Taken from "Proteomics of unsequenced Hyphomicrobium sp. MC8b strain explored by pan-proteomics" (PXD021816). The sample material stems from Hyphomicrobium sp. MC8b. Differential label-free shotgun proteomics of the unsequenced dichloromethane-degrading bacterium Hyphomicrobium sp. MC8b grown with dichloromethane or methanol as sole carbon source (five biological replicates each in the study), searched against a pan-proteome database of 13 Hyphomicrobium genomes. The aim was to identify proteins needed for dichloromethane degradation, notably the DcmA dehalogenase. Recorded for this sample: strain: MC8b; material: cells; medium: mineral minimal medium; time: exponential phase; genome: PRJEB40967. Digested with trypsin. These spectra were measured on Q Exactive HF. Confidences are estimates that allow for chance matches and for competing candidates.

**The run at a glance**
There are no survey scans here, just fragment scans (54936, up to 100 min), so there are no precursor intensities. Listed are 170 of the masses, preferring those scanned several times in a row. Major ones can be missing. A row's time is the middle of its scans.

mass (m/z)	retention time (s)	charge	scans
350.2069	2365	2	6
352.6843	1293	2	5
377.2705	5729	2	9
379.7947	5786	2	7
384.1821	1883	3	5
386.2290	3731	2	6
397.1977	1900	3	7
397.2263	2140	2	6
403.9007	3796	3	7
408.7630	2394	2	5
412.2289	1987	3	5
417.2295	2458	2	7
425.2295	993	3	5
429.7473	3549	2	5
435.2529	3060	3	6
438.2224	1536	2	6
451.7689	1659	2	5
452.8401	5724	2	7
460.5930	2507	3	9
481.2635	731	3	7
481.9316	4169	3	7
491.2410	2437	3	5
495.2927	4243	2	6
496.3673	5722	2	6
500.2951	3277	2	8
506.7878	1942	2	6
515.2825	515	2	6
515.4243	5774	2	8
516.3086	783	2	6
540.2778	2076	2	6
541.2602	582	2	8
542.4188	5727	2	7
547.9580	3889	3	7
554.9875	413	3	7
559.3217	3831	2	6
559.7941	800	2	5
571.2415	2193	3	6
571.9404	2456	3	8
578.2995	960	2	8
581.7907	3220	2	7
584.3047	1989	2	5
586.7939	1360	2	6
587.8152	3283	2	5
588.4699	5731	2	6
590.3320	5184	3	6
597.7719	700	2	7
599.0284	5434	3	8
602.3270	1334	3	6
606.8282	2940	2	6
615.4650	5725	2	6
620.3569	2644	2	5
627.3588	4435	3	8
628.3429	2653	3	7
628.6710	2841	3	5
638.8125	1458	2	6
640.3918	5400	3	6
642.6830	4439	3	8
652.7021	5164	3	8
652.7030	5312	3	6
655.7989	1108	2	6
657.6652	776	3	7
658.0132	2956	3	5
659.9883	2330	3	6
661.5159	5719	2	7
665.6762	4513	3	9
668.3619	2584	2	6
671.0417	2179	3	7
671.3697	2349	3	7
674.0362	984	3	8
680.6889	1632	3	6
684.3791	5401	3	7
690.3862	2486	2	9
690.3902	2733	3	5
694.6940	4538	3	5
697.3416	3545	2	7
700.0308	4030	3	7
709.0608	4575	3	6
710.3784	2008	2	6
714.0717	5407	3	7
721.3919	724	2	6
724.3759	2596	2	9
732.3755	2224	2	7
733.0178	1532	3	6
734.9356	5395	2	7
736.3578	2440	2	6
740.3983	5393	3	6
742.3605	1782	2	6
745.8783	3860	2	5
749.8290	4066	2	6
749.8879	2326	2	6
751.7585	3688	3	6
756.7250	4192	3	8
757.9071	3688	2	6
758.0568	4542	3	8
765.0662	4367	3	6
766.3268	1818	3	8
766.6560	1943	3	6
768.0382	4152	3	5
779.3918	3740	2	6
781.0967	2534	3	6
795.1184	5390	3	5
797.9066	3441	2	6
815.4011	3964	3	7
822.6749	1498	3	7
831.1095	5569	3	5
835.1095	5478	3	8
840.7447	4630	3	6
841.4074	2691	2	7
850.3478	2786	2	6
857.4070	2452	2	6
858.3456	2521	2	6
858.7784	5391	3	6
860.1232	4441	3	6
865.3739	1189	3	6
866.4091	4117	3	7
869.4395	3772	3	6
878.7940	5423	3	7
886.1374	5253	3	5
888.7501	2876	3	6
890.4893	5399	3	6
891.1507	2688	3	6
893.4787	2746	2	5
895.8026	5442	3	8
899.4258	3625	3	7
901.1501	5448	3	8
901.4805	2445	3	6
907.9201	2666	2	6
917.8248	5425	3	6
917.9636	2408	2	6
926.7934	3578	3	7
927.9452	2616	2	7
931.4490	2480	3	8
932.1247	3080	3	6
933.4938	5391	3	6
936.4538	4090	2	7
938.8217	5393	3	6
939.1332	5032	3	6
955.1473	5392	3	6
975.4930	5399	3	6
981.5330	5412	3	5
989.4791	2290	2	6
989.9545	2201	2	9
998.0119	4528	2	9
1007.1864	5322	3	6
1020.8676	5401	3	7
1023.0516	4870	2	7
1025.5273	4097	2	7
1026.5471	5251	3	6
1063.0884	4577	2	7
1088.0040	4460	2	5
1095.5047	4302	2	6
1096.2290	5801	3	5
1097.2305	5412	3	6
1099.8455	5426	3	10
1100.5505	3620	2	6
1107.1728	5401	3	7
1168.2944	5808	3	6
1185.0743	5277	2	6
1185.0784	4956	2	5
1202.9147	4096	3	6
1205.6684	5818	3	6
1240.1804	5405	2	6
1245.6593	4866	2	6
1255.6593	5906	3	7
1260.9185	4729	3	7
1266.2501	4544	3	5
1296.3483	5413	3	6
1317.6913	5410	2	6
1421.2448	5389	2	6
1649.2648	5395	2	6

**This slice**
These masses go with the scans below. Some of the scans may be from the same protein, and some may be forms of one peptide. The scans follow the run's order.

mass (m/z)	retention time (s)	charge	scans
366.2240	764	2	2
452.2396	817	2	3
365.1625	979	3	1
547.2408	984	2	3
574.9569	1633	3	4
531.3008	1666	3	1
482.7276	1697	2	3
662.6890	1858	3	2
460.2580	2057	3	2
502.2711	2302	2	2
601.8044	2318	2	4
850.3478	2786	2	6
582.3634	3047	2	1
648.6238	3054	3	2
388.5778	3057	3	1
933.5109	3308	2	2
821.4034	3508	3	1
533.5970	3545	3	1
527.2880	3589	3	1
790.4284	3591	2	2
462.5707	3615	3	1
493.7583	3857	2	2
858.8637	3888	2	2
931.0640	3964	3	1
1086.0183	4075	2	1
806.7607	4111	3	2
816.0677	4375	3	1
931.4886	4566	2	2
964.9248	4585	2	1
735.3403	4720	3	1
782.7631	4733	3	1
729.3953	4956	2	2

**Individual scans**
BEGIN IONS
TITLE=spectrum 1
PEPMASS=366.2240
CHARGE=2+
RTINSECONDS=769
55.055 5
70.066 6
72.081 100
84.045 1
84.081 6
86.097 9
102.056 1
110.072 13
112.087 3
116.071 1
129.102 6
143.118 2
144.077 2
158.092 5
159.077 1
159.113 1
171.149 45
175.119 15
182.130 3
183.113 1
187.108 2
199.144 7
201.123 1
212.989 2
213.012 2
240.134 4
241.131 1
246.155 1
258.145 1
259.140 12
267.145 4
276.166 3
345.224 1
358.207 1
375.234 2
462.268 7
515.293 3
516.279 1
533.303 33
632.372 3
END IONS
Assignment: VVASVTR (confidence 0.99)
From: 2-isopropylmalate synthase (leuA, A0A1I7N3Z1, Hyphomicrobium facile)
Ions assigned: imm. V at 72.081 | a2+ at 171.149 | y5+ at 533.303 | y1+ at 175.119 | y2-NH3+ at 259.140 | y4+ at 462.268 | b2+ at 199.144 | y1-NH3+ at 158.092 | int. VAS-H2O at 240.134 | y6+ at 632.372 | y5-H2O+ at 515.293 | imm. R-NH3 at 112.087 | y2+ at 276.166 | int. SV at 187.108 | y3+ at 375.234 | int. SV-CO at 159.113 | int. VT at 201.123 | y3-NH3+ at 358.207 | y5-NH3+ at 516.279 | int. VT-H2O at 183.113 | int. VAS at 258.145 | int. AS at 159.077

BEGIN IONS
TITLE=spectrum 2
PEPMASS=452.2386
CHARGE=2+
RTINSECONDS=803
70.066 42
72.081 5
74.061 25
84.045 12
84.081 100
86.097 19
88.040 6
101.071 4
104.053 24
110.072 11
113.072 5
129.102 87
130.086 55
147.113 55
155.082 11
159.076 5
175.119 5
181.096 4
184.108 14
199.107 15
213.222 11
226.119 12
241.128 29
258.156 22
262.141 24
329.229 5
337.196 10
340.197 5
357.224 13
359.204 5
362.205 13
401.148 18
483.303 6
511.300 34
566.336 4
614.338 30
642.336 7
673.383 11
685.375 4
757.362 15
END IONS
Assignment: TRVPGMDK (confidence 0.99)
From: 2-isopropylmalate synthase (leuA, A0A1I7N3Z1, Hyphomicrobium facile)
Ions assigned: imm. K-NH3 at 84.081 | y1-H2O+ at 129.102 | y1+ at 147.113 | y1-NH3+ at 130.086 | imm. P at 70.066 | b5+ at 511.300 | b2-NH3+ at 241.128 | a1+ at 74.061 | imm. M at 104.053 | y2+ at 262.141 | b2+ at 258.156 | int. PGMD at 401.148 | b7+ at 757.362 | b3+ at 357.224 | int. PG at 155.082 | b6+ at 642.336 | a5+ at 483.303 | imm. D at 88.040 | a3+ at 329.229 | imm. V at 72.081 | b3-NH3+ at 340.197

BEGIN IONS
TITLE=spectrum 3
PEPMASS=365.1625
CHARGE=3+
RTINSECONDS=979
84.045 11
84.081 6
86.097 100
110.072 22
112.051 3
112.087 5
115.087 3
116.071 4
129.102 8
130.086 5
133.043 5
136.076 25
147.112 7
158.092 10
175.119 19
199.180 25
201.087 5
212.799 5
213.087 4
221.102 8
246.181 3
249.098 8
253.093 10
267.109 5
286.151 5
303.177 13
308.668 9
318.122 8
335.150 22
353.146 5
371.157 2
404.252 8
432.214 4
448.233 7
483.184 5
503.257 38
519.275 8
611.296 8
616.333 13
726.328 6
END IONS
Assignment: TEHDYLC(cam)R (confidence 0.99)
From: 2-isopropylmalate synthase (leuA, A0A1I7N3Z1, Hyphomicrobium facile)
Ions assigned: imm. L/I at 86.097 | imm. Y at 136.076 | y2+ at 335.150 | imm. H at 110.072 | y1+ at 175.119 | imm. E-H2O at 84.045 | int. HD at 253.093 | y1-NH3+ at 158.092 | int. EH-H2O at 249.098 | y4+ at 611.296 | y2-NH3+ at 318.122 | y3+ at 448.233 | y5+ at 726.328 | int. EH at 267.109 | imm. R-NH3 at 112.087 | b4+ at 483.184 | imm. C(cam) at 133.043 | b2-H2O+ at 213.087

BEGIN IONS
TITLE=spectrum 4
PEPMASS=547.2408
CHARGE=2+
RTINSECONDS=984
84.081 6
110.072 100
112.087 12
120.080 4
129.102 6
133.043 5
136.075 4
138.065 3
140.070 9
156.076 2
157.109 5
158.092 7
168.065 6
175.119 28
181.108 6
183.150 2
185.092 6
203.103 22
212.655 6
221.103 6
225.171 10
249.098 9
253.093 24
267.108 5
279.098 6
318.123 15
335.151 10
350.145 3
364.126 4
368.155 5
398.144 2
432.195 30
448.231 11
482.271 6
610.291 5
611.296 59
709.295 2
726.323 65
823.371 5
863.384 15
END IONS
Same neutral mass as scan 3, in a different charge state and at about the same time. Recurring here: scan 3's y1+, y2+, y3+, y4+ and y5+.
Assignment: TEHDYLC(cam)R (confidence 0.99)
From: 2-isopropylmalate synthase (leuA, A0A1I7N3Z1, Hyphomicrobium facile)
Ions assigned: imm. H at 110.072 | y5+ at 726.323 | y4+ at 611.296 | y6++ at 432.195 | y1+ at 175.119 | int. HD at 253.093 | a2+ at 203.103 | y6+ at 863.384 | y2-NH3+ at 318.123 | imm. R-NH3 at 112.087 | y3+ at 448.231 | y2+ at 335.151 | int. EH-H2O at 249.098 | y1-NH3+ at 158.092 | int. DY at 279.098 | imm. C(cam) at 133.043 | b3+ at 368.155 | int. EH at 267.108 | y1-H2O+ at 157.109 | imm. Y at 136.075 | b3-H2O+ at 350.145 | y5-NH3+ at 709.295

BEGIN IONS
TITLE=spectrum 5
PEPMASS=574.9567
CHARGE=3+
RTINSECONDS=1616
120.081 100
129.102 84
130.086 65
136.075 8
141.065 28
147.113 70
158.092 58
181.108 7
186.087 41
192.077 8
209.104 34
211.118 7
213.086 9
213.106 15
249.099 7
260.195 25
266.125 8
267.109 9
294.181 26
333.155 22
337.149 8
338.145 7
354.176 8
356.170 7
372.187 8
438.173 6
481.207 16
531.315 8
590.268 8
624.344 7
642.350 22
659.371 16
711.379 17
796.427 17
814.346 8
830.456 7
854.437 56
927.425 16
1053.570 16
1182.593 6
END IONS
Assignment: NAFAHESGIHQDGVLK (confidence 0.99)
From: 2-isopropylmalate synthase (leuA, A0A1I7N3Z1, Hyphomicrobium facile)
Ions assigned: imm. F at 120.081 | y1-H2O+ at 129.102 | y1+ at 147.113 | y1-NH3+ at 130.086 | a2+ at 158.092 | b2+ at 186.087 | int. AH at 209.104 | y2+ at 260.195 | y6-NH3+ at 642.350 | b3+ at 333.155 | y7+ at 796.427 | b9+ at 927.425 | y6+ at 659.371 | y10+ at 1053.570 | int. HE at 267.109 | int. HQ at 266.125 | y5+ at 531.315 | b8+ at 814.346 | int. AH-CO at 181.108 | int. FAH at 356.170 | int. HE-H2O at 249.099 | int. AHE at 338.145 | y11+ at 1182.593 | int. HQDG at 438.173

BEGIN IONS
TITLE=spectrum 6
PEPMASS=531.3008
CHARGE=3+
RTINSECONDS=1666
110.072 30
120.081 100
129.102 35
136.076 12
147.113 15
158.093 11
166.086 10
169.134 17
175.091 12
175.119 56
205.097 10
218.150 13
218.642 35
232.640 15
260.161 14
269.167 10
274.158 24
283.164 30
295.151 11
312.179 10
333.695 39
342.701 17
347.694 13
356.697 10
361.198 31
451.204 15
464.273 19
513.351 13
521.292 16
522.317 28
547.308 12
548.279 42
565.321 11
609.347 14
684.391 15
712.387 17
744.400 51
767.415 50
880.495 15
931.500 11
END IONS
Assignment: GRIHTFIGTSPLHR (confidence 0.99)
From: 2-isopropylmalate synthase (leuA, A0A1I7N3Z1, Hyphomicrobium facile)
Ions assigned: imm. F at 120.081 | y1+ at 175.119 | y7+ at 767.415 | b5++ at 283.164 | imm. H at 110.072 | y4+ at 522.317 | b5-H2O++ at 274.158 | b4+ at 464.273 | b6+ at 712.387 | a6+ at 684.391 | y8+ at 880.495 | b4++ at 232.640 | y5+ at 609.347 | b6-H2O++ at 347.694 | b5-H2O+ at 547.308 | b5+ at 565.321 | y2-NH3+ at 295.151 | y1-NH3+ at 158.093 | b6++ at 356.697 | y2+ at 312.179

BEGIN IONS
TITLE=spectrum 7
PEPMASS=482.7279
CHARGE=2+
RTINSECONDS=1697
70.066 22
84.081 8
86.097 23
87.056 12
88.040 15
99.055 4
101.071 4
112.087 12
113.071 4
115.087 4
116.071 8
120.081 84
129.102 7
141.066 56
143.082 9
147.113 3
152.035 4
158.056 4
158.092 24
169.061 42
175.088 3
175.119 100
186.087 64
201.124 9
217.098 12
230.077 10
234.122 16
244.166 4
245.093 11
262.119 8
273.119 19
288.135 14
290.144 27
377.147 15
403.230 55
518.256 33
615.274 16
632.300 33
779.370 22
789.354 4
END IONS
Assignment: ANFNDIDR (confidence 0.99)
From: 2-isopropylmalate synthase (leuA, A0A1I7N3Z1, Hyphomicrobium facile)
Ions assigned: y1+ at 175.119 | imm. F at 120.081 | b2+ at 186.087 | y3+ at 403.230 | b2-NH3+ at 169.061 | y4+ at 518.256 | y5+ at 632.300 | y2+ at 290.144 | a2+ at 158.092 | imm. L/I at 86.097 | y6+ at 779.370 | y2-NH3+ at 273.119 | int. NF-CO at 234.122 | y5-NH3+ at 615.274 | imm. D at 88.040 | int. FND at 377.147 | imm. R-NH3 at 112.087 | imm. N at 87.056 | int. ND at 230.077 | int. NF at 262.119

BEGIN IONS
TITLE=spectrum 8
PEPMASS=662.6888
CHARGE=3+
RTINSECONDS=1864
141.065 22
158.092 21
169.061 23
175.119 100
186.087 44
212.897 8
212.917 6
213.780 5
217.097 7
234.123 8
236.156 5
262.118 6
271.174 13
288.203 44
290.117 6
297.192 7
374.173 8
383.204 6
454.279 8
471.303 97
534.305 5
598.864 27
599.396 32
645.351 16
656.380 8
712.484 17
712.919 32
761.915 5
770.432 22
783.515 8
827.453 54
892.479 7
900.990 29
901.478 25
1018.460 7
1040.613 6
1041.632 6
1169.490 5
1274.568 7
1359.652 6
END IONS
Assignment: ANFNDIDRAGEAIKPAKR (confidence 0.99)
From: 2-isopropylmalate synthase (leuA, A0A1I7N3Z1, Hyphomicrobium facile)
Ions assigned: y1+ at 175.119 | y4+ at 471.303 | y15++ at 827.453 | b2+ at 186.087 | y5+ at 599.396 | y13++ at 712.919 | y16++ at 900.990 | y11++ at 598.864 | b2-NH3+ at 169.061 | y14++ at 770.432 | a2+ at 158.092 | y6+ at 712.484 | y12++ at 656.380 | y7+ at 783.515 | int. NF-CO at 234.123 | y4-NH3+ at 454.279 | int. KPA at 297.192 | y16-NH3++ at 892.479 | b12+ at 1274.568 | int. NF at 262.118 | y10+ at 1040.613 | y14-NH3++ at 761.915 | y4++ at 236.156

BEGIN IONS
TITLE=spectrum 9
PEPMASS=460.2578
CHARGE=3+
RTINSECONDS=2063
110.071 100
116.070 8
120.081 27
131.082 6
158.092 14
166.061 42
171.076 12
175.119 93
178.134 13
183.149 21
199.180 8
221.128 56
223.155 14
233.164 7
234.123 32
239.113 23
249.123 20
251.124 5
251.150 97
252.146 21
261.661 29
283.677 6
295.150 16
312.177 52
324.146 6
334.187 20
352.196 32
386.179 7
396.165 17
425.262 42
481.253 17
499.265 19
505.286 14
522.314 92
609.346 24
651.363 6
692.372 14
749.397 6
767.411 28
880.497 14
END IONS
Against scan 6, this peptide measures about 213.13 Da lighter. Shared peaks include scan 6's y1+, y2+, y4+, y5+, y7+ and y8+. Moved by the same mass: that scan's b4+ to 251.150 (b2+ here), b5+ to 352.196 (b3+ here), b6+ to 499.265 (b4+ here).
Assignment: IHTFIGTSPLHR (confidence 0.99)
From: 2-isopropylmalate synthase (leuA, A0A1I7N3Z1, Hyphomicrobium facile)
Ions assigned: imm. H at 110.071 | b2+ at 251.150 | y1+ at 175.119 | y4+ at 522.314 | int. TF-CO at 221.128 | y2+ at 312.177 | y3+ at 425.262 | b3+ at 352.196 | y4++ at 261.661 | y7+ at 767.411 | imm. F at 120.081 | y5+ at 609.346 | int. HT at 239.113 | int. TF at 249.123 | b3-H2O+ at 334.187 | b4+ at 499.265 | b4-H2O+ at 481.253 | y2-NH3+ at 295.150 | y8+ at 880.497 | y1-NH3+ at 158.092 | y4-NH3+ at 505.286 | a2+ at 223.155 | int. HTF at 386.179 | b6-H2O+ at 651.363

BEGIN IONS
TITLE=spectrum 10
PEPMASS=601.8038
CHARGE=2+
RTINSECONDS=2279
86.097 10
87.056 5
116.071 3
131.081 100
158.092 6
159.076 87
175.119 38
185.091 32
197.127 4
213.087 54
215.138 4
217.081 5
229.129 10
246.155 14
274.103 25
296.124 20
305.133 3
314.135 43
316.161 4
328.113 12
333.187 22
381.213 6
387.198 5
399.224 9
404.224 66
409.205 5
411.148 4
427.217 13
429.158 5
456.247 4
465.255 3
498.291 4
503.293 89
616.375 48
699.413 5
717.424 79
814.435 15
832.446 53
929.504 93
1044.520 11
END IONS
Assignment: SADPDTLVASAR (confidence 0.99)
From: a variant or close relative of 2-isopropylmalate synthase (leuA, A0A1I7N3Z1, Hyphomicrobium facile)
Ions assigned: a2+ at 131.081 | y9+ at 929.504 | y5+ at 503.293 | b2+ at 159.076 | y7+ at 717.424 | y4+ at 404.224 | int. DP at 213.087 | y8+ at 832.446 | y6+ at 616.375 | int. PDT at 314.135 | y1+ at 175.119 | int. DP-CO at 185.091 | b3+ at 274.103 | y3+ at 333.187 | int. PDT-H2O at 296.124 | y8-H2O+ at 814.435 | y2+ at 246.155 | int. PDTL at 427.217 | int. DPD at 328.113 | y10+ at 1044.520 | imm. L/I at 86.097 | y2-NH3+ at 229.129 | y1-NH3+ at 158.092 | y7-H2O+ at 699.413 | y4-NH3+ at 387.198 | int. DPDT at 429.158 | int. DT at 217.081 | y3-NH3+ at 316.161 | y9-H2O++ at 456.247 | int. TL-H2O at 197.127 | int. TL at 215.138 | y9++ at 465.255

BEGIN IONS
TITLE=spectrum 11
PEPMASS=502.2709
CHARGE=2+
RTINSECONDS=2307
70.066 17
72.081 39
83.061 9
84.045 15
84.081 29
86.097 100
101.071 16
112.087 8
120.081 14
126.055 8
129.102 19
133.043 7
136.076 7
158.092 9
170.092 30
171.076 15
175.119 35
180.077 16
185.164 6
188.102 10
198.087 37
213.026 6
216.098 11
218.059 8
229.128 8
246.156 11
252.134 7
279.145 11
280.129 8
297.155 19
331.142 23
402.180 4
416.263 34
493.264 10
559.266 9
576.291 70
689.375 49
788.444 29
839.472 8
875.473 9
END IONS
Assignment: QSVIC(cam)GLAR (confidence 0.99)
From: 2-isopropylmalate synthase (leuA, A0A1I7N3Z1, Hyphomicrobium facile)
Ions assigned: imm. L/I at 86.097 | y5+ at 576.291 | y6+ at 689.375 | imm. V at 72.081 | b2-H2O+ at 198.087 | y1+ at 175.119 | y4+ at 416.263 | y7+ at 788.444 | int. IC(cam)G at 331.142 | b3-H2O+ at 297.155 | a1+ at 101.071 | imm. Q-NH3 at 84.045 | b2+ at 216.098 | y2+ at 246.156 | a2+ at 188.102 | parent-H2O++ at 493.264 | y8+ at 875.473 | y1-NH3+ at 158.092 | y5-NH3+ at 559.266 | y2-NH3+ at 229.128 | int. C(cam)G at 218.059 | imm. R-NH3 at 112.087 | imm. C(cam) at 133.043 | int. C(cam)GLA at 402.180

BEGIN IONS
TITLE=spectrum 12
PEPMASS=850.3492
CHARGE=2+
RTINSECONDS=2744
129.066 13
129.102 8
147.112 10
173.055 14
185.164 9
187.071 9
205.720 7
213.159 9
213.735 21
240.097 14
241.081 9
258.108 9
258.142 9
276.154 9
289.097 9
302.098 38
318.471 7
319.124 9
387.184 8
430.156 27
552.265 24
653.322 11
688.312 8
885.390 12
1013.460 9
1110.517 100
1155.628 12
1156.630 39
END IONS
Assignment: DGEQC(cam)PGATMTFEEK (confidence 0.99)
From: 2-isopropylmalate synthase (leuA, A0A1I7N3Z1, Hyphomicrobium facile)
Ions assigned: y10+ at 1110.517 | b3+ at 302.098 | b4+ at 430.156 | y4+ at 552.265 | b2+ at 173.055 | int. EQ-H2O at 240.097 | int. GA at 129.066 | y7+ at 885.390 | y1+ at 147.112 | int. QC(cam) at 289.097 | y2+ at 276.154 | y2-H2O+ at 258.142 | y9+ at 1013.460 | int. EQ at 258.108 | int. GE at 187.071 | y1-H2O+ at 129.102 | y3-H2O+ at 387.184

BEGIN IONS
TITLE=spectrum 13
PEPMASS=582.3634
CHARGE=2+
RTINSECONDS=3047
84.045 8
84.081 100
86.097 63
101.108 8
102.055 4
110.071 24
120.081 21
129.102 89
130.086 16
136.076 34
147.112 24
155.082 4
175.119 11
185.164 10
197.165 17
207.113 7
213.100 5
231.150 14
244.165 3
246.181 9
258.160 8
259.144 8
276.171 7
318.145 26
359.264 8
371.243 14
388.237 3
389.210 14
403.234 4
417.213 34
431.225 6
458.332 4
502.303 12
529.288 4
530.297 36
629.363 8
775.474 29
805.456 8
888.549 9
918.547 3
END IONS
Assignment: KFLPGYVLVK (confidence 0.99)
From: Transcription termination/antitermination protein NusG (nusG, A0A1I7NDA0, Hyphomicrobium facile)
Ions assigned: imm. K-NH3 at 84.081 | y1-H2O+ at 129.102 | imm. L/I at 86.097 | int. PGYVL at 530.297 | imm. Y at 136.076 | int. PGYV at 417.213 | y7+ at 775.474 | int. PGY at 318.145 | y1+ at 147.112 | imm. F at 120.081 | y1-NH3+ at 130.086 | b3-H2O+ at 371.243 | y2+ at 246.181 | y8+ at 888.549 | y3+ at 359.264 | int. PGYVLV at 629.363 | b2-H2O+ at 258.160 | b7+ at 805.456 | a1+ at 101.108 | b2-NH3+ at 259.144 | b2+ at 276.171 | int. LPGY at 431.225 | y4+ at 458.332 | b7++ at 403.234 | b8+ at 918.547 | y7++ at 388.237

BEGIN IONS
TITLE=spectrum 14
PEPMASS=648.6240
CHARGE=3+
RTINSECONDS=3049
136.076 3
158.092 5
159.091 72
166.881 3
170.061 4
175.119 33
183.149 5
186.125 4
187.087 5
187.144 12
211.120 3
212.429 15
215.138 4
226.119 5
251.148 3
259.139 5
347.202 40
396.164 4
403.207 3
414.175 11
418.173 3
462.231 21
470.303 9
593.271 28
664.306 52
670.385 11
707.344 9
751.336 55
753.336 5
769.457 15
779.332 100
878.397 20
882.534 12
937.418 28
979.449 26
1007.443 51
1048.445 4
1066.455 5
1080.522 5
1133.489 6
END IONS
Assignment: ARGYTDDVEWSAMDATR (confidence 0.99)
From: 2-isopropylmalate synthase (leuA, A0A1I7N3Z1, Hyphomicrobium facile)
Ions assigned: b7+ at 779.332 | imm. W at 159.091 | y7+ at 751.336 | b6+ at 664.306 | b9+ at 1007.443 | y3+ at 347.202 | y1+ at 175.119 | y8+ at 937.418 | y5+ at 593.271 | a9+ at 979.449 | y4+ at 462.231 | b8+ at 878.397 | y1-NH3+ at 158.092 | y2-NH3+ at 259.139 | y9+ at 1066.455 | y9-H2O+ at 1048.445 | b2-NH3+ at 211.120 | imm. Y at 136.076

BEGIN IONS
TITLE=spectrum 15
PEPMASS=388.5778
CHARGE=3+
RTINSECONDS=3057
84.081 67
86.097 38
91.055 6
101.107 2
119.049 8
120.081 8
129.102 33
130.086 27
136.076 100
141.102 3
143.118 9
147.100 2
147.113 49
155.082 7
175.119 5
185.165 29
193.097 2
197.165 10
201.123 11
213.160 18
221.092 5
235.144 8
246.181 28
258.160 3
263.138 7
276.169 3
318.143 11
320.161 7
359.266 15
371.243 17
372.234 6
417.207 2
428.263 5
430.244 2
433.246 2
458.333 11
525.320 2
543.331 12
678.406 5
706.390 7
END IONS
Same neutral mass as scan 13, in a different charge state and at about the same time. Shared peaks include scan 13's b2+, y1+, y2+, y3+ and y4+.
Assignment: KFLPGYVLVK (confidence 0.99)
From: Transcription termination/antitermination protein NusG (nusG, A0A1I7NDA0, Hyphomicrobium facile)
Ions assigned: imm. Y at 136.076 | imm. K-NH3 at 84.081 | y1+ at 147.113 | imm. L/I at 86.097 | y1-H2O+ at 129.102 | int. VL-CO at 185.165 | y2+ at 246.181 | y1-NH3+ at 130.086 | int. VL at 213.160 | b3-H2O+ at 371.243 | y3+ at 359.266 | b5+ at 543.331 | int. PGY at 318.143 | y4+ at 458.333 | imm. F at 120.081 | b4-NH3++ at 235.144 | int. YV at 263.138 | int. PG at 155.082 | b6+ at 706.390 | int. GYV at 320.161 | b3-NH3+ at 372.234 | int. GY at 221.092 | y6+ at 678.406 | b2-H2O+ at 258.160 | b2+ at 276.169 | b5-H2O+ at 525.320 | a1+ at 101.107 | int. GYVL at 433.246 | int. GY-CO at 193.097

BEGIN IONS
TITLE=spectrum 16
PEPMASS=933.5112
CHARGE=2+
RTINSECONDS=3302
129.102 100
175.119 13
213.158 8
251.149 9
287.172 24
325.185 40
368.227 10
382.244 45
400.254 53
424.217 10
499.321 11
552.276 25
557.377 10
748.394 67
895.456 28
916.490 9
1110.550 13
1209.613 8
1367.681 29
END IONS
Assignment: ASKLVSAVTNFPVQYNK (confidence 0.99)
From: 2-isopropylmalate synthase (leuA, A0A1I7N3Z1, Hyphomicrobium facile)
Ions assigned: y1-H2O+ at 129.102 | y6+ at 748.394 | b4+ at 400.254 | b4-H2O+ at 382.244 | int. PVQ at 325.185 | y12+ at 1367.681 | y7+ at 895.456 | y4+ at 552.276 | b3+ at 287.172 | y9+ at 1110.550 | b5+ at 499.321 | y3+ at 424.217 | y10+ at 1209.613 | int. LV at 213.158

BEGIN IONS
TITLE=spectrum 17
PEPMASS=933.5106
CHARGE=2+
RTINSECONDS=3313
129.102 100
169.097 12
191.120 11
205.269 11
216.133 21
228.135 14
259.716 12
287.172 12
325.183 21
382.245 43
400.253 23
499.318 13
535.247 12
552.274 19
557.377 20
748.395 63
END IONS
The same precursor as scan 16 and at about the same time. Recurring here: that scan's b3+, b4+, b5+, y4+ and y6+.
Assignment: ASKLVSAVTNFPVQYNK (confidence 0.90)
From: 2-isopropylmalate synthase (leuA, A0A1I7N3Z1, Hyphomicrobium facile)
Ions assigned: y1-H2O+ at 129.102 | y6+ at 748.395 | b4-H2O+ at 382.245 | b4+ at 400.253 | int. PVQ at 325.183 | int. SK at 216.133 | y4+ at 552.274 | b5+ at 499.318 | y4-NH3+ at 535.247 | b3+ at 287.172

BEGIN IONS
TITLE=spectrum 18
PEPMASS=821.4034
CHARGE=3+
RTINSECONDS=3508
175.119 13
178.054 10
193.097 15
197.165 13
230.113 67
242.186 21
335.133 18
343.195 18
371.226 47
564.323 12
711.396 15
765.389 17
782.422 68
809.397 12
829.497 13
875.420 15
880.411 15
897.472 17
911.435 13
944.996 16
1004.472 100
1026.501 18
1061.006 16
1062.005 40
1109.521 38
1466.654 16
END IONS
Assignment: LKELGYNLGDNAM(ox)EDAFNRFK at M+1 (confidence 0.90)
From: a variant or close relative of 2-isopropylmalate synthase (leuA, A0A1I7N3Z1, Hyphomicrobium facile)
Ions assigned: y6+ at 782.422 | b3+ at 371.226 | b2+ at 242.186 | int. GYN at 335.133 | y8+ at 1026.501 | y6-NH3+ at 765.389 | y7+ at 897.472 | y5+ at 711.396 | y4+ at 564.323

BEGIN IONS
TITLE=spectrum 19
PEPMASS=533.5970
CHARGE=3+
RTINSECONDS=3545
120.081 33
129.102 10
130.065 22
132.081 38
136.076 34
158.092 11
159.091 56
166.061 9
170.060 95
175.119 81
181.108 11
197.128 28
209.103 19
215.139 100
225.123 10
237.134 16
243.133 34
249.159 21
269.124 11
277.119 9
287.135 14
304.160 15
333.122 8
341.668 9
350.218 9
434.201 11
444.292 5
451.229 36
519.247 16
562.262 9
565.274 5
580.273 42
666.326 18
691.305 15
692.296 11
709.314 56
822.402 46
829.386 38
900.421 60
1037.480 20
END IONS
Assignment: WYIVHAYTNFER (confidence 0.99)
From: Transcription termination/antitermination protein NusG (nusG, A0A1I7NDA0, Hyphomicrobium facile)
Ions assigned: y1+ at 175.119 | y7+ at 900.421 | imm. W at 159.091 | y6+ at 829.386 | y3+ at 451.229 | imm. Y at 136.076 | imm. F at 120.081 | y8+ at 1037.480 | int. HA at 209.103 | y5+ at 666.326 | y8++ at 519.247 | int. VH at 237.134 | y2+ at 304.160 | y2-NH3+ at 287.135 | y3-NH3+ at 434.201 | y1-NH3+ at 158.092 | int. HA-CO at 181.108 | int. FE at 277.119 | int. IVH at 350.218 | y4+ at 565.274

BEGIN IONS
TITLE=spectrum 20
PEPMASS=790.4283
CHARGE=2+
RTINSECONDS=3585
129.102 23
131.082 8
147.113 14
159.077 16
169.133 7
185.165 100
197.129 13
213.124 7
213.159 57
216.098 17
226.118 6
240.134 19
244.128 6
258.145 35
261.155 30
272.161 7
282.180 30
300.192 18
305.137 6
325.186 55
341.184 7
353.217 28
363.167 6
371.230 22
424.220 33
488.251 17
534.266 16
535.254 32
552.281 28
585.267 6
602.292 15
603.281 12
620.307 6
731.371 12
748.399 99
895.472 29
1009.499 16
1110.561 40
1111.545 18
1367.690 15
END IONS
Relative to scan 17, the neutral mass is about 286.16 Da lighter. Recurring here: scan 17's y4+ and y6+. Shifted by that mass: that scan's b5+ to 213.159 (b2+ here).
Assignment: LVSAVTNFPVQYNK (confidence 0.99)
From: 2-isopropylmalate synthase (leuA, A0A1I7N3Z1, Hyphomicrobium facile)
Ions assigned: a2+ at 185.165 | y6+ at 748.399 | b2+ at 213.159 | int. PVQ at 325.186 | y9+ at 1110.561 | int. VSA at 258.145 | y3+ at 424.220 | y4-NH3+ at 535.254 | b3-H2O+ at 282.180 | y2+ at 261.155 | y7+ at 895.472 | b4-H2O+ at 353.217 | y4+ at 552.281 | y1-H2O+ at 129.102 | b4+ at 371.230 | int. VSA-H2O at 240.134 | b3+ at 300.192 | int. PVQY at 488.251 | int. TN at 216.098 | y8+ at 1009.499 | int. SA at 159.077 | y4-H2O+ at 534.266 | int. PVQYN at 602.292 | y12+ at 1367.690 | y1+ at 147.113 | int. PV at 197.129 | y6-NH3+ at 731.371 | int. SA-CO at 131.082 | int. PV-CO at 169.133 | int. AVT at 272.161 | y2-NH3+ at 244.128 | int. TNF at 363.167

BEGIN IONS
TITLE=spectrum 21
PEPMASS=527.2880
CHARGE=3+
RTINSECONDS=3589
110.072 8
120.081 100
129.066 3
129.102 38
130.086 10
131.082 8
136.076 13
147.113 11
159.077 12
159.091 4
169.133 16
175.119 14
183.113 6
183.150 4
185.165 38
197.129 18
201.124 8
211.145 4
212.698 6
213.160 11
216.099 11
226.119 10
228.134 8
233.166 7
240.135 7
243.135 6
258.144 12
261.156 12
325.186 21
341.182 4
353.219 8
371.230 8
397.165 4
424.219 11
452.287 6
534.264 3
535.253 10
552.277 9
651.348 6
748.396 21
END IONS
The same neutral mass as scan 20, at another charge and at about the same time. Shared peaks include that scan's b2+, b4+, y1+, y2+, y3+, y4+ and y6+.
Assignment: LVSAVTNFPVQYNK (confidence 0.99)
From: 2-isopropylmalate synthase (leuA, A0A1I7N3Z1, Hyphomicrobium facile)
Ions assigned: imm. F at 120.081 | y1-H2O+ at 129.102 | a2+ at 185.165 | int. PVQ at 325.186 | y6+ at 748.396 | int. PV at 197.129 | int. PV-CO at 169.133 | imm. Y at 136.076 | y2+ at 261.156 | int. SA at 159.077 | int. VSA at 258.144 | int. TN at 216.099 | y3+ at 424.219 | b2+ at 213.160 | y1+ at 147.113 | y4-NH3+ at 535.253 | y1-NH3+ at 130.086 | y4+ at 552.277 | int. VQ at 228.134 | b4+ at 371.230 | int. VT at 201.124 | y2++ at 131.082 | b4-H2O+ at 353.219 | int. VSA-H2O at 240.135 | b5-H2O+ at 452.287 | y5+ at 651.348 | int. VT-H2O at 183.113 | y4-H2O+ at 534.264

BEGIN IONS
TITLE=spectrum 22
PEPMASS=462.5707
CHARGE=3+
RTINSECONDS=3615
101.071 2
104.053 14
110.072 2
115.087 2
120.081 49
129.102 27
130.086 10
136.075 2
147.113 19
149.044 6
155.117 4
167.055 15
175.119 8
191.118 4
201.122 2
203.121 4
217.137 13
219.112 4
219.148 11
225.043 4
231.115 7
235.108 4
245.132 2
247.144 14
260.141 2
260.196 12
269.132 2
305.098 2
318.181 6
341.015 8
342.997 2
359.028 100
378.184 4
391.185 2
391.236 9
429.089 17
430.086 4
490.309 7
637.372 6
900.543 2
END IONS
Assignment: MKMTDAAFVMIK (confidence 0.99)
From: Transcription termination/antitermination protein NusG (nusG, A0A1I7NDA0, Hyphomicrobium facile)
Ions assigned: imm. F at 120.081 | y1-H2O+ at 129.102 | y1+ at 147.113 | imm. M at 104.053 | y2+ at 260.196 | y1-NH3+ at 130.086 | y3+ at 391.236 | y4+ at 490.309 | y5+ at 637.372 | int. AFV at 318.181 | int. FVM at 378.184 | b3+ at 391.185 | b2+ at 260.141

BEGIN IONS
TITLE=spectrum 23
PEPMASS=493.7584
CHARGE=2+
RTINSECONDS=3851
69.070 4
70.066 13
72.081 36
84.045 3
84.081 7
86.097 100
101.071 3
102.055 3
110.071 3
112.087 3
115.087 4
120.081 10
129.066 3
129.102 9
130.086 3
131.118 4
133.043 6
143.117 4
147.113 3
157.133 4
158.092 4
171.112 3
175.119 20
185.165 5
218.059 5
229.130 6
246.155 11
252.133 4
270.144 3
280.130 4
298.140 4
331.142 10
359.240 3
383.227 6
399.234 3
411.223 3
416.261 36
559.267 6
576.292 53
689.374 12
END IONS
Against scan 11, this peptide measures about 17.02 Da lighter. Shared peaks include scan 11's y1+, y2+, y4+, y5+ and y6+.
Assignment: (pyro)-QSVIC(cam)GLAR (confidence 0.99)
From: 2-isopropylmalate synthase (leuA, A0A1I7N3Z1, Hyphomicrobium facile)
Ions assigned: imm. L/I at 86.097 | y5+ at 576.292 | y4+ at 416.261 | imm. V at 72.081 | y1+ at 175.119 | y6+ at 689.374 | y2+ at 246.155 | int. IC(cam)G at 331.142 | a4+ at 383.227 | y2-NH3+ at 229.130 | y5-NH3+ at 559.267 | imm. C(cam) at 133.043 | int. C(cam)G at 218.059 | b3-H2O+ at 280.130 | y1-NH3+ at 158.092 | int. GL-CO at 143.117 | b3+ at 298.140 | b4+ at 411.223 | a1+ at 84.045 | imm. Q at 101.071 | y4-NH3+ at 399.234 | y3+ at 359.240 | imm. R-NH3 at 112.087 | a3+ at 270.144 | int. GL at 171.112

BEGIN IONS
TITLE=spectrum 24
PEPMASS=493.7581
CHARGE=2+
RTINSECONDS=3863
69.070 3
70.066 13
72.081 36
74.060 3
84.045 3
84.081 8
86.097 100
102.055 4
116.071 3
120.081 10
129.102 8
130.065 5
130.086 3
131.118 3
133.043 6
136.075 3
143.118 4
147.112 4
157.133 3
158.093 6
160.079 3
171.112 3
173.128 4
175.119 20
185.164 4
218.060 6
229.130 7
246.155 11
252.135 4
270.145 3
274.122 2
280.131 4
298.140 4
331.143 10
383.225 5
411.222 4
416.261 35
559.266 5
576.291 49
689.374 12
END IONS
Same precursor as scan 23 and at about the same time. Shared peaks include that scan's b3+, b4+, y1+, y2+, y4+, y5+ and y6+.
Assignment: (pyro)-QSVIC(cam)GLAR (confidence 0.99)
From: 2-isopropylmalate synthase (leuA, A0A1I7N3Z1, Hyphomicrobium facile)
Ions assigned: imm. L/I at 86.097 | y5+ at 576.291 | imm. V at 72.081 | y4+ at 416.261 | y1+ at 175.119 | y6+ at 689.374 | y2+ at 246.155 | int. IC(cam)G at 331.143 | y2-NH3+ at 229.130 | imm. C(cam) at 133.043 | y1-NH3+ at 158.093 | int. C(cam)G at 218.060 | y5-NH3+ at 559.266 | b3-H2O+ at 280.131 | b4+ at 411.222 | int. GL-CO at 143.118 | b3+ at 298.140 | int. GL at 171.112 | a3+ at 270.145 | a1+ at 84.045 | int. IC(cam) at 274.122

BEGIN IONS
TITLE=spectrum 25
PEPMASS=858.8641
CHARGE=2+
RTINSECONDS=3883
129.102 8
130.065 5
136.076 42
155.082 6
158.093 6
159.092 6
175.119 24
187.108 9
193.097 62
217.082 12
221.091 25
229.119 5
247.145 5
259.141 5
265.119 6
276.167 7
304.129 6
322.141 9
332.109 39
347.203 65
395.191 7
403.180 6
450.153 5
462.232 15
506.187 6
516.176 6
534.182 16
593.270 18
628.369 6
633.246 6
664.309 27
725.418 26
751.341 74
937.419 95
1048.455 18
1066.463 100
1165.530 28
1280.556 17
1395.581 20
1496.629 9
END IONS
Relative to scan 14, the neutral mass is about 227.14 Da lighter. Recurring here: that scan's y1+, y3+, y4+, y5+, y7+, y8+ and y9+.
Assignment: GYTDDVEWSAMDATR (confidence 0.99)
From: 2-isopropylmalate synthase (leuA, A0A1I7N3Z1, Hyphomicrobium facile)
Ions assigned: y9+ at 1066.463 | y8+ at 937.419 | y7+ at 751.341 | y3+ at 347.203 | a2+ at 193.097 | imm. Y at 136.076 | int. TDD at 332.109 | y10+ at 1165.530 | y6+ at 664.309 | b2+ at 221.091 | y1+ at 175.119 | y12+ at 1395.581 | y5+ at 593.270 | y9-H2O+ at 1048.455 | y11+ at 1280.556 | b5-H2O+ at 534.182 | y4+ at 462.232 | int. TD at 217.082 | b3+ at 322.141 | y13+ at 1496.629 | y2+ at 276.167 | int. YT at 265.119 | b6-H2O+ at 633.246 | imm. W at 159.092 | y1-NH3+ at 158.093 | b3-H2O+ at 304.129 | int. VE at 229.119 | y2-NH3+ at 259.141

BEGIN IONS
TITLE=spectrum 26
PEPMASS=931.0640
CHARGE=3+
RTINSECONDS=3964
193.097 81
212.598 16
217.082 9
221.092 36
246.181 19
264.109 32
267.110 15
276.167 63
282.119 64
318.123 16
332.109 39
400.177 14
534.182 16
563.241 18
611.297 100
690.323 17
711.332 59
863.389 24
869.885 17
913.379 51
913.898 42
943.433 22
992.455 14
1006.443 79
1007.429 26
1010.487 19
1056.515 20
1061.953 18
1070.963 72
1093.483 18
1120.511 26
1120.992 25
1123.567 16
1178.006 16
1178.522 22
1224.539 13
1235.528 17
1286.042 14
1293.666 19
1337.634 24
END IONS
Assignment: GYTDDVEWSAMDATRTEHDYLC(cam)R (confidence 0.99)
From: 2-isopropylmalate synthase (leuA, A0A1I7N3Z1, Hyphomicrobium facile)
Ions assigned: y4+ at 611.297 | a2+ at 193.097 | y16++ at 1006.443 | y17++ at 1070.963 | y11++ at 711.332 | int. TDD at 332.109 | b2+ at 221.092 | y18++ at 1120.511 | y6+ at 863.389 | y8+ at 1093.483 | y17-H2O++ at 1061.953 | y20++ at 1235.528 | y14++ at 869.885 | y19++ at 1178.006 | b5-H2O+ at 534.182 | y2-NH3+ at 318.123 | int. EH at 267.110 | y21++ at 1286.042 | int. TD at 217.082

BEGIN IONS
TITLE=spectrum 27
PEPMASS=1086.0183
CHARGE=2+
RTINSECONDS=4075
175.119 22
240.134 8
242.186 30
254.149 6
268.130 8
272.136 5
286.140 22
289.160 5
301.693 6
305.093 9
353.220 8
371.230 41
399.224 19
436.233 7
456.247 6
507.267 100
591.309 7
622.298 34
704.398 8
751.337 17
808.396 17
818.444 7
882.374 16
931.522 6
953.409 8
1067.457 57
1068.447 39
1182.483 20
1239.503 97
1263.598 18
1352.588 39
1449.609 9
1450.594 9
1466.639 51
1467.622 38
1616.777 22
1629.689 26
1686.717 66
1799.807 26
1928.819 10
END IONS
Assignment: LKELGYNLGDNAMEDAFNR at M+1 (confidence 0.99)
From: a variant or close relative of 2-isopropylmalate synthase (leuA, A0A1I7N3Z1, Hyphomicrobium facile)
Ions assigned: y4+ at 507.267 | y11+ at 1239.503 | y15+ at 1686.717 | y9+ at 1067.457 | y13+ at 1466.639 | b3+ at 371.230 | y12+ at 1352.588 | y5+ at 622.298 | b2+ at 242.186 | y14+ at 1629.689 | y16+ at 1799.807 | int. LGD at 286.140 | y1+ at 175.119 | y10+ at 1182.483 | y6+ at 751.337 | y7+ at 882.374 | y17+ at 1928.819 | y13-NH3+ at 1449.609 | y8+ at 953.409 | b6+ at 704.398 | b3-H2O+ at 353.220 | b7+ at 818.444 | y3+ at 436.233 | b8+ at 931.522 | y2+ at 289.160 | y2-NH3+ at 272.136

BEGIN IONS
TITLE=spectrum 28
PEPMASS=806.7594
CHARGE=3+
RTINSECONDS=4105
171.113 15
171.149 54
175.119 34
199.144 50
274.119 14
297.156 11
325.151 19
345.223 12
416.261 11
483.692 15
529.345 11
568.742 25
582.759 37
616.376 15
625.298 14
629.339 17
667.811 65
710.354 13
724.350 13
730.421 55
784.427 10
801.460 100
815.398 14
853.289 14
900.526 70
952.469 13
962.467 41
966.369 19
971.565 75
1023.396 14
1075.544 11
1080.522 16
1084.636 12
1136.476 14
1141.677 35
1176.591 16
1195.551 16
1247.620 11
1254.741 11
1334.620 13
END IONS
Assignment: VVISTHC(cam)HDDLGLAVANSLAGVR(me) (confidence 0.50)
From: 2-isopropylmalate synthase (leuA, A0A1I7N3Z1, Hyphomicrobium facile), if the peptide is right
Ions assigned: y8+ at 801.460 | y10+ at 971.565 | y9+ at 900.526 | b12++ at 667.811 | y7+ at 730.421 | a2+ at 171.149 | b2+ at 199.144 | b10++ at 582.759 | y12+ at 1141.677 | int. LG at 171.113 | y6+ at 616.376 | b12+ at 1334.620 | b13++ at 724.350 | y3+ at 345.223 | y11+ at 1084.636 | y4+ at 416.261 | y13+ at 1254.741 | y5+ at 529.345 | y8-NH3+ at 784.427

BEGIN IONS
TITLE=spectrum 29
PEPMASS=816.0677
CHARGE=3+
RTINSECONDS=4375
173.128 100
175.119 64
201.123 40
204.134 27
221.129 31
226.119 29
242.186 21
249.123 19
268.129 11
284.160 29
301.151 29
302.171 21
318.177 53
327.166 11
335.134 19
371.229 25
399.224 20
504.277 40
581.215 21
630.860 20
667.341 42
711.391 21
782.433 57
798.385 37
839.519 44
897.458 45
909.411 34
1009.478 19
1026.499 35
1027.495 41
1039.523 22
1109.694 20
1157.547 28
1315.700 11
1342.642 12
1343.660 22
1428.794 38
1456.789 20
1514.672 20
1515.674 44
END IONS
Assignment: LKELGYNLGDNAMEDAFNRFK at M+1 (confidence 0.90)
From: a variant or close relative of 2-isopropylmalate synthase (leuA, A0A1I7N3Z1, Hyphomicrobium facile)
Ions assigned: y6+ at 782.433 | y7+ at 897.458 | y13+ iso1 at 1515.674 | y8+ iso1 at 1027.495 | y8+ at 1026.499 | y9+ at 1157.547 | b3+ at 371.229 | b2+ at 242.186 | y5+ at 711.391 | y13+ at 1514.672 | y8-NH3+ at 1009.478 | int. GYN at 335.134 | y11+ at 1342.642

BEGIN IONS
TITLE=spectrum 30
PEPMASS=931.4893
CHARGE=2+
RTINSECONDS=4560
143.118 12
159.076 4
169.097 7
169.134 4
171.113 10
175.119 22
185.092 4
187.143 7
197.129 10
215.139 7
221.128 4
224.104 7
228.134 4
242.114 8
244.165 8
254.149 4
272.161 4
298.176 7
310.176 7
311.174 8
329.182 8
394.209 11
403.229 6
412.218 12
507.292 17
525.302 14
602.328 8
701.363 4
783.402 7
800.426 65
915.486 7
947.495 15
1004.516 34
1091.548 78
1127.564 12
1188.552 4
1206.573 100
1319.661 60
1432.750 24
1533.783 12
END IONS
Assignment: unassigned

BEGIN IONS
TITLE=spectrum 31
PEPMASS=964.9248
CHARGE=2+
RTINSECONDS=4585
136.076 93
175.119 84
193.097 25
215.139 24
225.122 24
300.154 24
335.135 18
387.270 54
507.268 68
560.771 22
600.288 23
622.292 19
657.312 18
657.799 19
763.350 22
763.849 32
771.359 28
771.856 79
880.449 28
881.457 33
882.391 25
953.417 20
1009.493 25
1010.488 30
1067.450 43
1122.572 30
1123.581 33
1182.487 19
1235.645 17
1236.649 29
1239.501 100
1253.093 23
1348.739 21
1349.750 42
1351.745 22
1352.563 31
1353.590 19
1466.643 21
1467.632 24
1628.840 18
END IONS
Assignment: ELGYNLGDNAMEDAFNR (confidence 0.99)
From: a variant or close relative of 2-isopropylmalate synthase (leuA, A0A1I7N3Z1, Hyphomicrobium facile)
Ions assigned: y11+ at 1239.501 | imm. Y at 136.076 | y1+ at 175.119 | y4+ at 507.268 | y9+ at 1067.450 | y7+ at 882.391 | b2-H2O+ at 225.122 | b3+ at 300.154 | a2+ at 215.139 | y13+ at 1466.643 | y8+ at 953.417 | y5+ at 622.292 | y10+ at 1182.487 | int. GYN at 335.135

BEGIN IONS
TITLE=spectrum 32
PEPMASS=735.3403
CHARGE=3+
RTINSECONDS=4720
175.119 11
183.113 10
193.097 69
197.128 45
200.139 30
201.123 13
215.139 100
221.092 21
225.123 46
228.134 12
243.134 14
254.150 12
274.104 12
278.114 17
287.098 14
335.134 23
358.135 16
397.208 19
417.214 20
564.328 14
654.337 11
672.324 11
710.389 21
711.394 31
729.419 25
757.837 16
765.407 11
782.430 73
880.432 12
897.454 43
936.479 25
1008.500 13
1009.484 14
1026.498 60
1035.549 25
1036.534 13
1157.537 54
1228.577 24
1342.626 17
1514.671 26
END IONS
Against scan 31, this peptide measures about 275.16 Da heavier. Moved by the same mass: that scan's y4+ to 782.430 (y6+ here), y5+ to 897.454 (y7+ here), y7+ to 1157.537 (y9+ here), y8+ to 1228.577 (y10+ here), y9+ to 1342.626 (y11+ here).
Assignment: ELGYNLGDNAMEDAFNRFK (confidence 0.99)
From: a variant or close relative of 2-isopropylmalate synthase (leuA, A0A1I7N3Z1, Hyphomicrobium facile)
Ions assigned: a2+ at 215.139 | y6+ at 782.430 | int. GY-CO at 193.097 | y8+ at 1026.498 | y9+ at 1157.537 | b2-H2O+ at 225.123 | y7+ at 897.454 | y5+ at 711.394 | int. NL-CO at 200.139 | y13+ at 1514.671 | y10+ at 1228.577 | int. GYN at 335.134 | int. GY at 221.092 | y11+ at 1342.626 | int. YN at 278.114 | int. GDNA at 358.135 | y13++ at 757.837 | y4+ at 564.328 | int. GDN at 287.098 | b2+ at 243.134 | int. NL at 228.134 | y7-NH3+ at 880.432 | y6-NH3+ at 765.407

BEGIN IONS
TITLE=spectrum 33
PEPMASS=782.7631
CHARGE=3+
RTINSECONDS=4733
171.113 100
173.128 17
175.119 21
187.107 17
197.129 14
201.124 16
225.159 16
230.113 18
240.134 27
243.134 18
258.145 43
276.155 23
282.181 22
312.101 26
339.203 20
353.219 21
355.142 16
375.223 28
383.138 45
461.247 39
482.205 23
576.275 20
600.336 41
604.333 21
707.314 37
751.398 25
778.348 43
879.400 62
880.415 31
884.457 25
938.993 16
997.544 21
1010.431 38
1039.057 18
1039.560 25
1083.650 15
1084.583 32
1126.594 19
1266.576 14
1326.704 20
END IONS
Assignment: VAVSIFGRPTPVELEFTQVEK (confidence 0.90)
From: Transcription termination/antitermination protein NusG (nusG, A0A1I7NDA0, Hyphomicrobium facile)
Ions assigned: b2+ at 171.113 | y2-H2O+ at 258.145 | y3+ at 375.223 | y6+ at 751.398 | y18++ iso1 at 1039.560 | y2+ at 276.155 | y5+ at 604.333 | b4-H2O+ at 339.203 | y18++ at 1039.057 | y16++ at 938.993

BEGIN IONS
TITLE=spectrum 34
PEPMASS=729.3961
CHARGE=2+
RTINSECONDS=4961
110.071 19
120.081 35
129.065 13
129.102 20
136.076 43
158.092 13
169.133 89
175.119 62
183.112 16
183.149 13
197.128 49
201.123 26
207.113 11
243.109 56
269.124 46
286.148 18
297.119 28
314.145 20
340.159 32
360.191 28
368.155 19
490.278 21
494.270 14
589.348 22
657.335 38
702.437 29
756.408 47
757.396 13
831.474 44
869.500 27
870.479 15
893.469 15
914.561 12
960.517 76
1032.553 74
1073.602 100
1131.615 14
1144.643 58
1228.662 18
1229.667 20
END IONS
Assignment: AGNAALEEIVMAIR (confidence 0.99)
From: 2-isopropylmalate synthase (leuA, A0A1I7N3Z1, Hyphomicrobium facile)
Ions assigned: y9+ at 1073.602 | y8+ at 960.517 | y1+ at 175.119 | y10+ at 1144.643 | b3+ at 243.109 | y7+ at 831.474 | y6+ at 702.437 | b4-NH3+ at 297.119 | y5+ at 589.348 | y4+ at 490.278 | b4+ at 314.145 | b5-NH3+ at 368.155 | y1-NH3+ at 158.092 | b2+ at 129.065

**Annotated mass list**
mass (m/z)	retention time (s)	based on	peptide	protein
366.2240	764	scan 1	VVASVTR	leuA
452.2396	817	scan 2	TRVPGMDK	leuA
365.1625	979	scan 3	TEHDYLC(cam)R	leuA
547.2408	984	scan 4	TEHDYLC(cam)R	leuA
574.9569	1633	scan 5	NAFAHESGIHQDGVLK	leuA
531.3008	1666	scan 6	GRIHTFIGTSPLHR	leuA
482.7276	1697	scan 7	ANFNDIDR	leuA
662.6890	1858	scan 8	ANFNDIDRAGEAIKPAKR	leuA
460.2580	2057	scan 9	IHTFIGTSPLHR	leuA
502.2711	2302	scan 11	QSVIC(cam)GLAR	leuA
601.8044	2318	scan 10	SADPDTLVASAR	a variant or close relative of leuA
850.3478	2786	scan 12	DGEQC(cam)PGATMTFEEK	leuA
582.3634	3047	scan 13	KFLPGYVLVK	nusG
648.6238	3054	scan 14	ARGYTDDVEWSAMDATR	leuA
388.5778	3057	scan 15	KFLPGYVLVK	nusG
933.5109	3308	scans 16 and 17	ASKLVSAVTNFPVQYNK	leuA
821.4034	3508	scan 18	LKELGYNLGDNAM(ox)EDAFNRFK at M+1	a variant or close relative of leuA
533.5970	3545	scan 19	WYIVHAYTNFER	nusG
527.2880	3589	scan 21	LVSAVTNFPVQYNK	leuA
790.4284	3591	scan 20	LVSAVTNFPVQYNK	leuA
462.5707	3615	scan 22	MKMTDAAFVMIK	nusG
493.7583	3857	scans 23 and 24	(pyro)-QSVIC(cam)GLAR	leuA
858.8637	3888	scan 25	GYTDDVEWSAMDATR	leuA
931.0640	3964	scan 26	GYTDDVEWSAMDATRTEHDYLC(cam)R	leuA
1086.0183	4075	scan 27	LKELGYNLGDNAMEDAFNR at M+1	a variant or close relative of leuA
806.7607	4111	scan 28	VVISTHC(cam)HDDLGLAVANSLAGVR(me) (uncertain)	leuA, if the peptide is right
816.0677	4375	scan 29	LKELGYNLGDNAMEDAFNRFK at M+1	a variant or close relative of leuA
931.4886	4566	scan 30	unlabelled	-
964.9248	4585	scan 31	ELGYNLGDNAMEDAFNR	a variant or close relative of leuA
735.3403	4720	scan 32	ELGYNLGDNAMEDAFNRFK	a variant or close relative of leuA
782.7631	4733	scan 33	VAVSIFGRPTPVELEFTQVEK	nusG
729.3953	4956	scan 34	AGNAALEEIVMAIR	leuA

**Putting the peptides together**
- Scans 1, 2, 3, 4, 5, 6, 7, 8, 9, 10, 11, 12, 14, 16, 17, 18, 20, 21, 23, 24, 25, 26, 27, 29, 31, 32 and 34: 21 peptides of 2-isopropylmalate synthase (leuA, A0A1I7N3Z1, Hyphomicrobium facile) or of its close relatives. Scan 28 may belong here too.
- Scans 13, 15, 19, 22 and 33: 4 peptides of Transcription termination/antitermination protein NusG (nusG, A0A1I7NDA0, Hyphomicrobium facile). These scans cover residues 18-29, 72-93 and 168-188 of its 191 residues.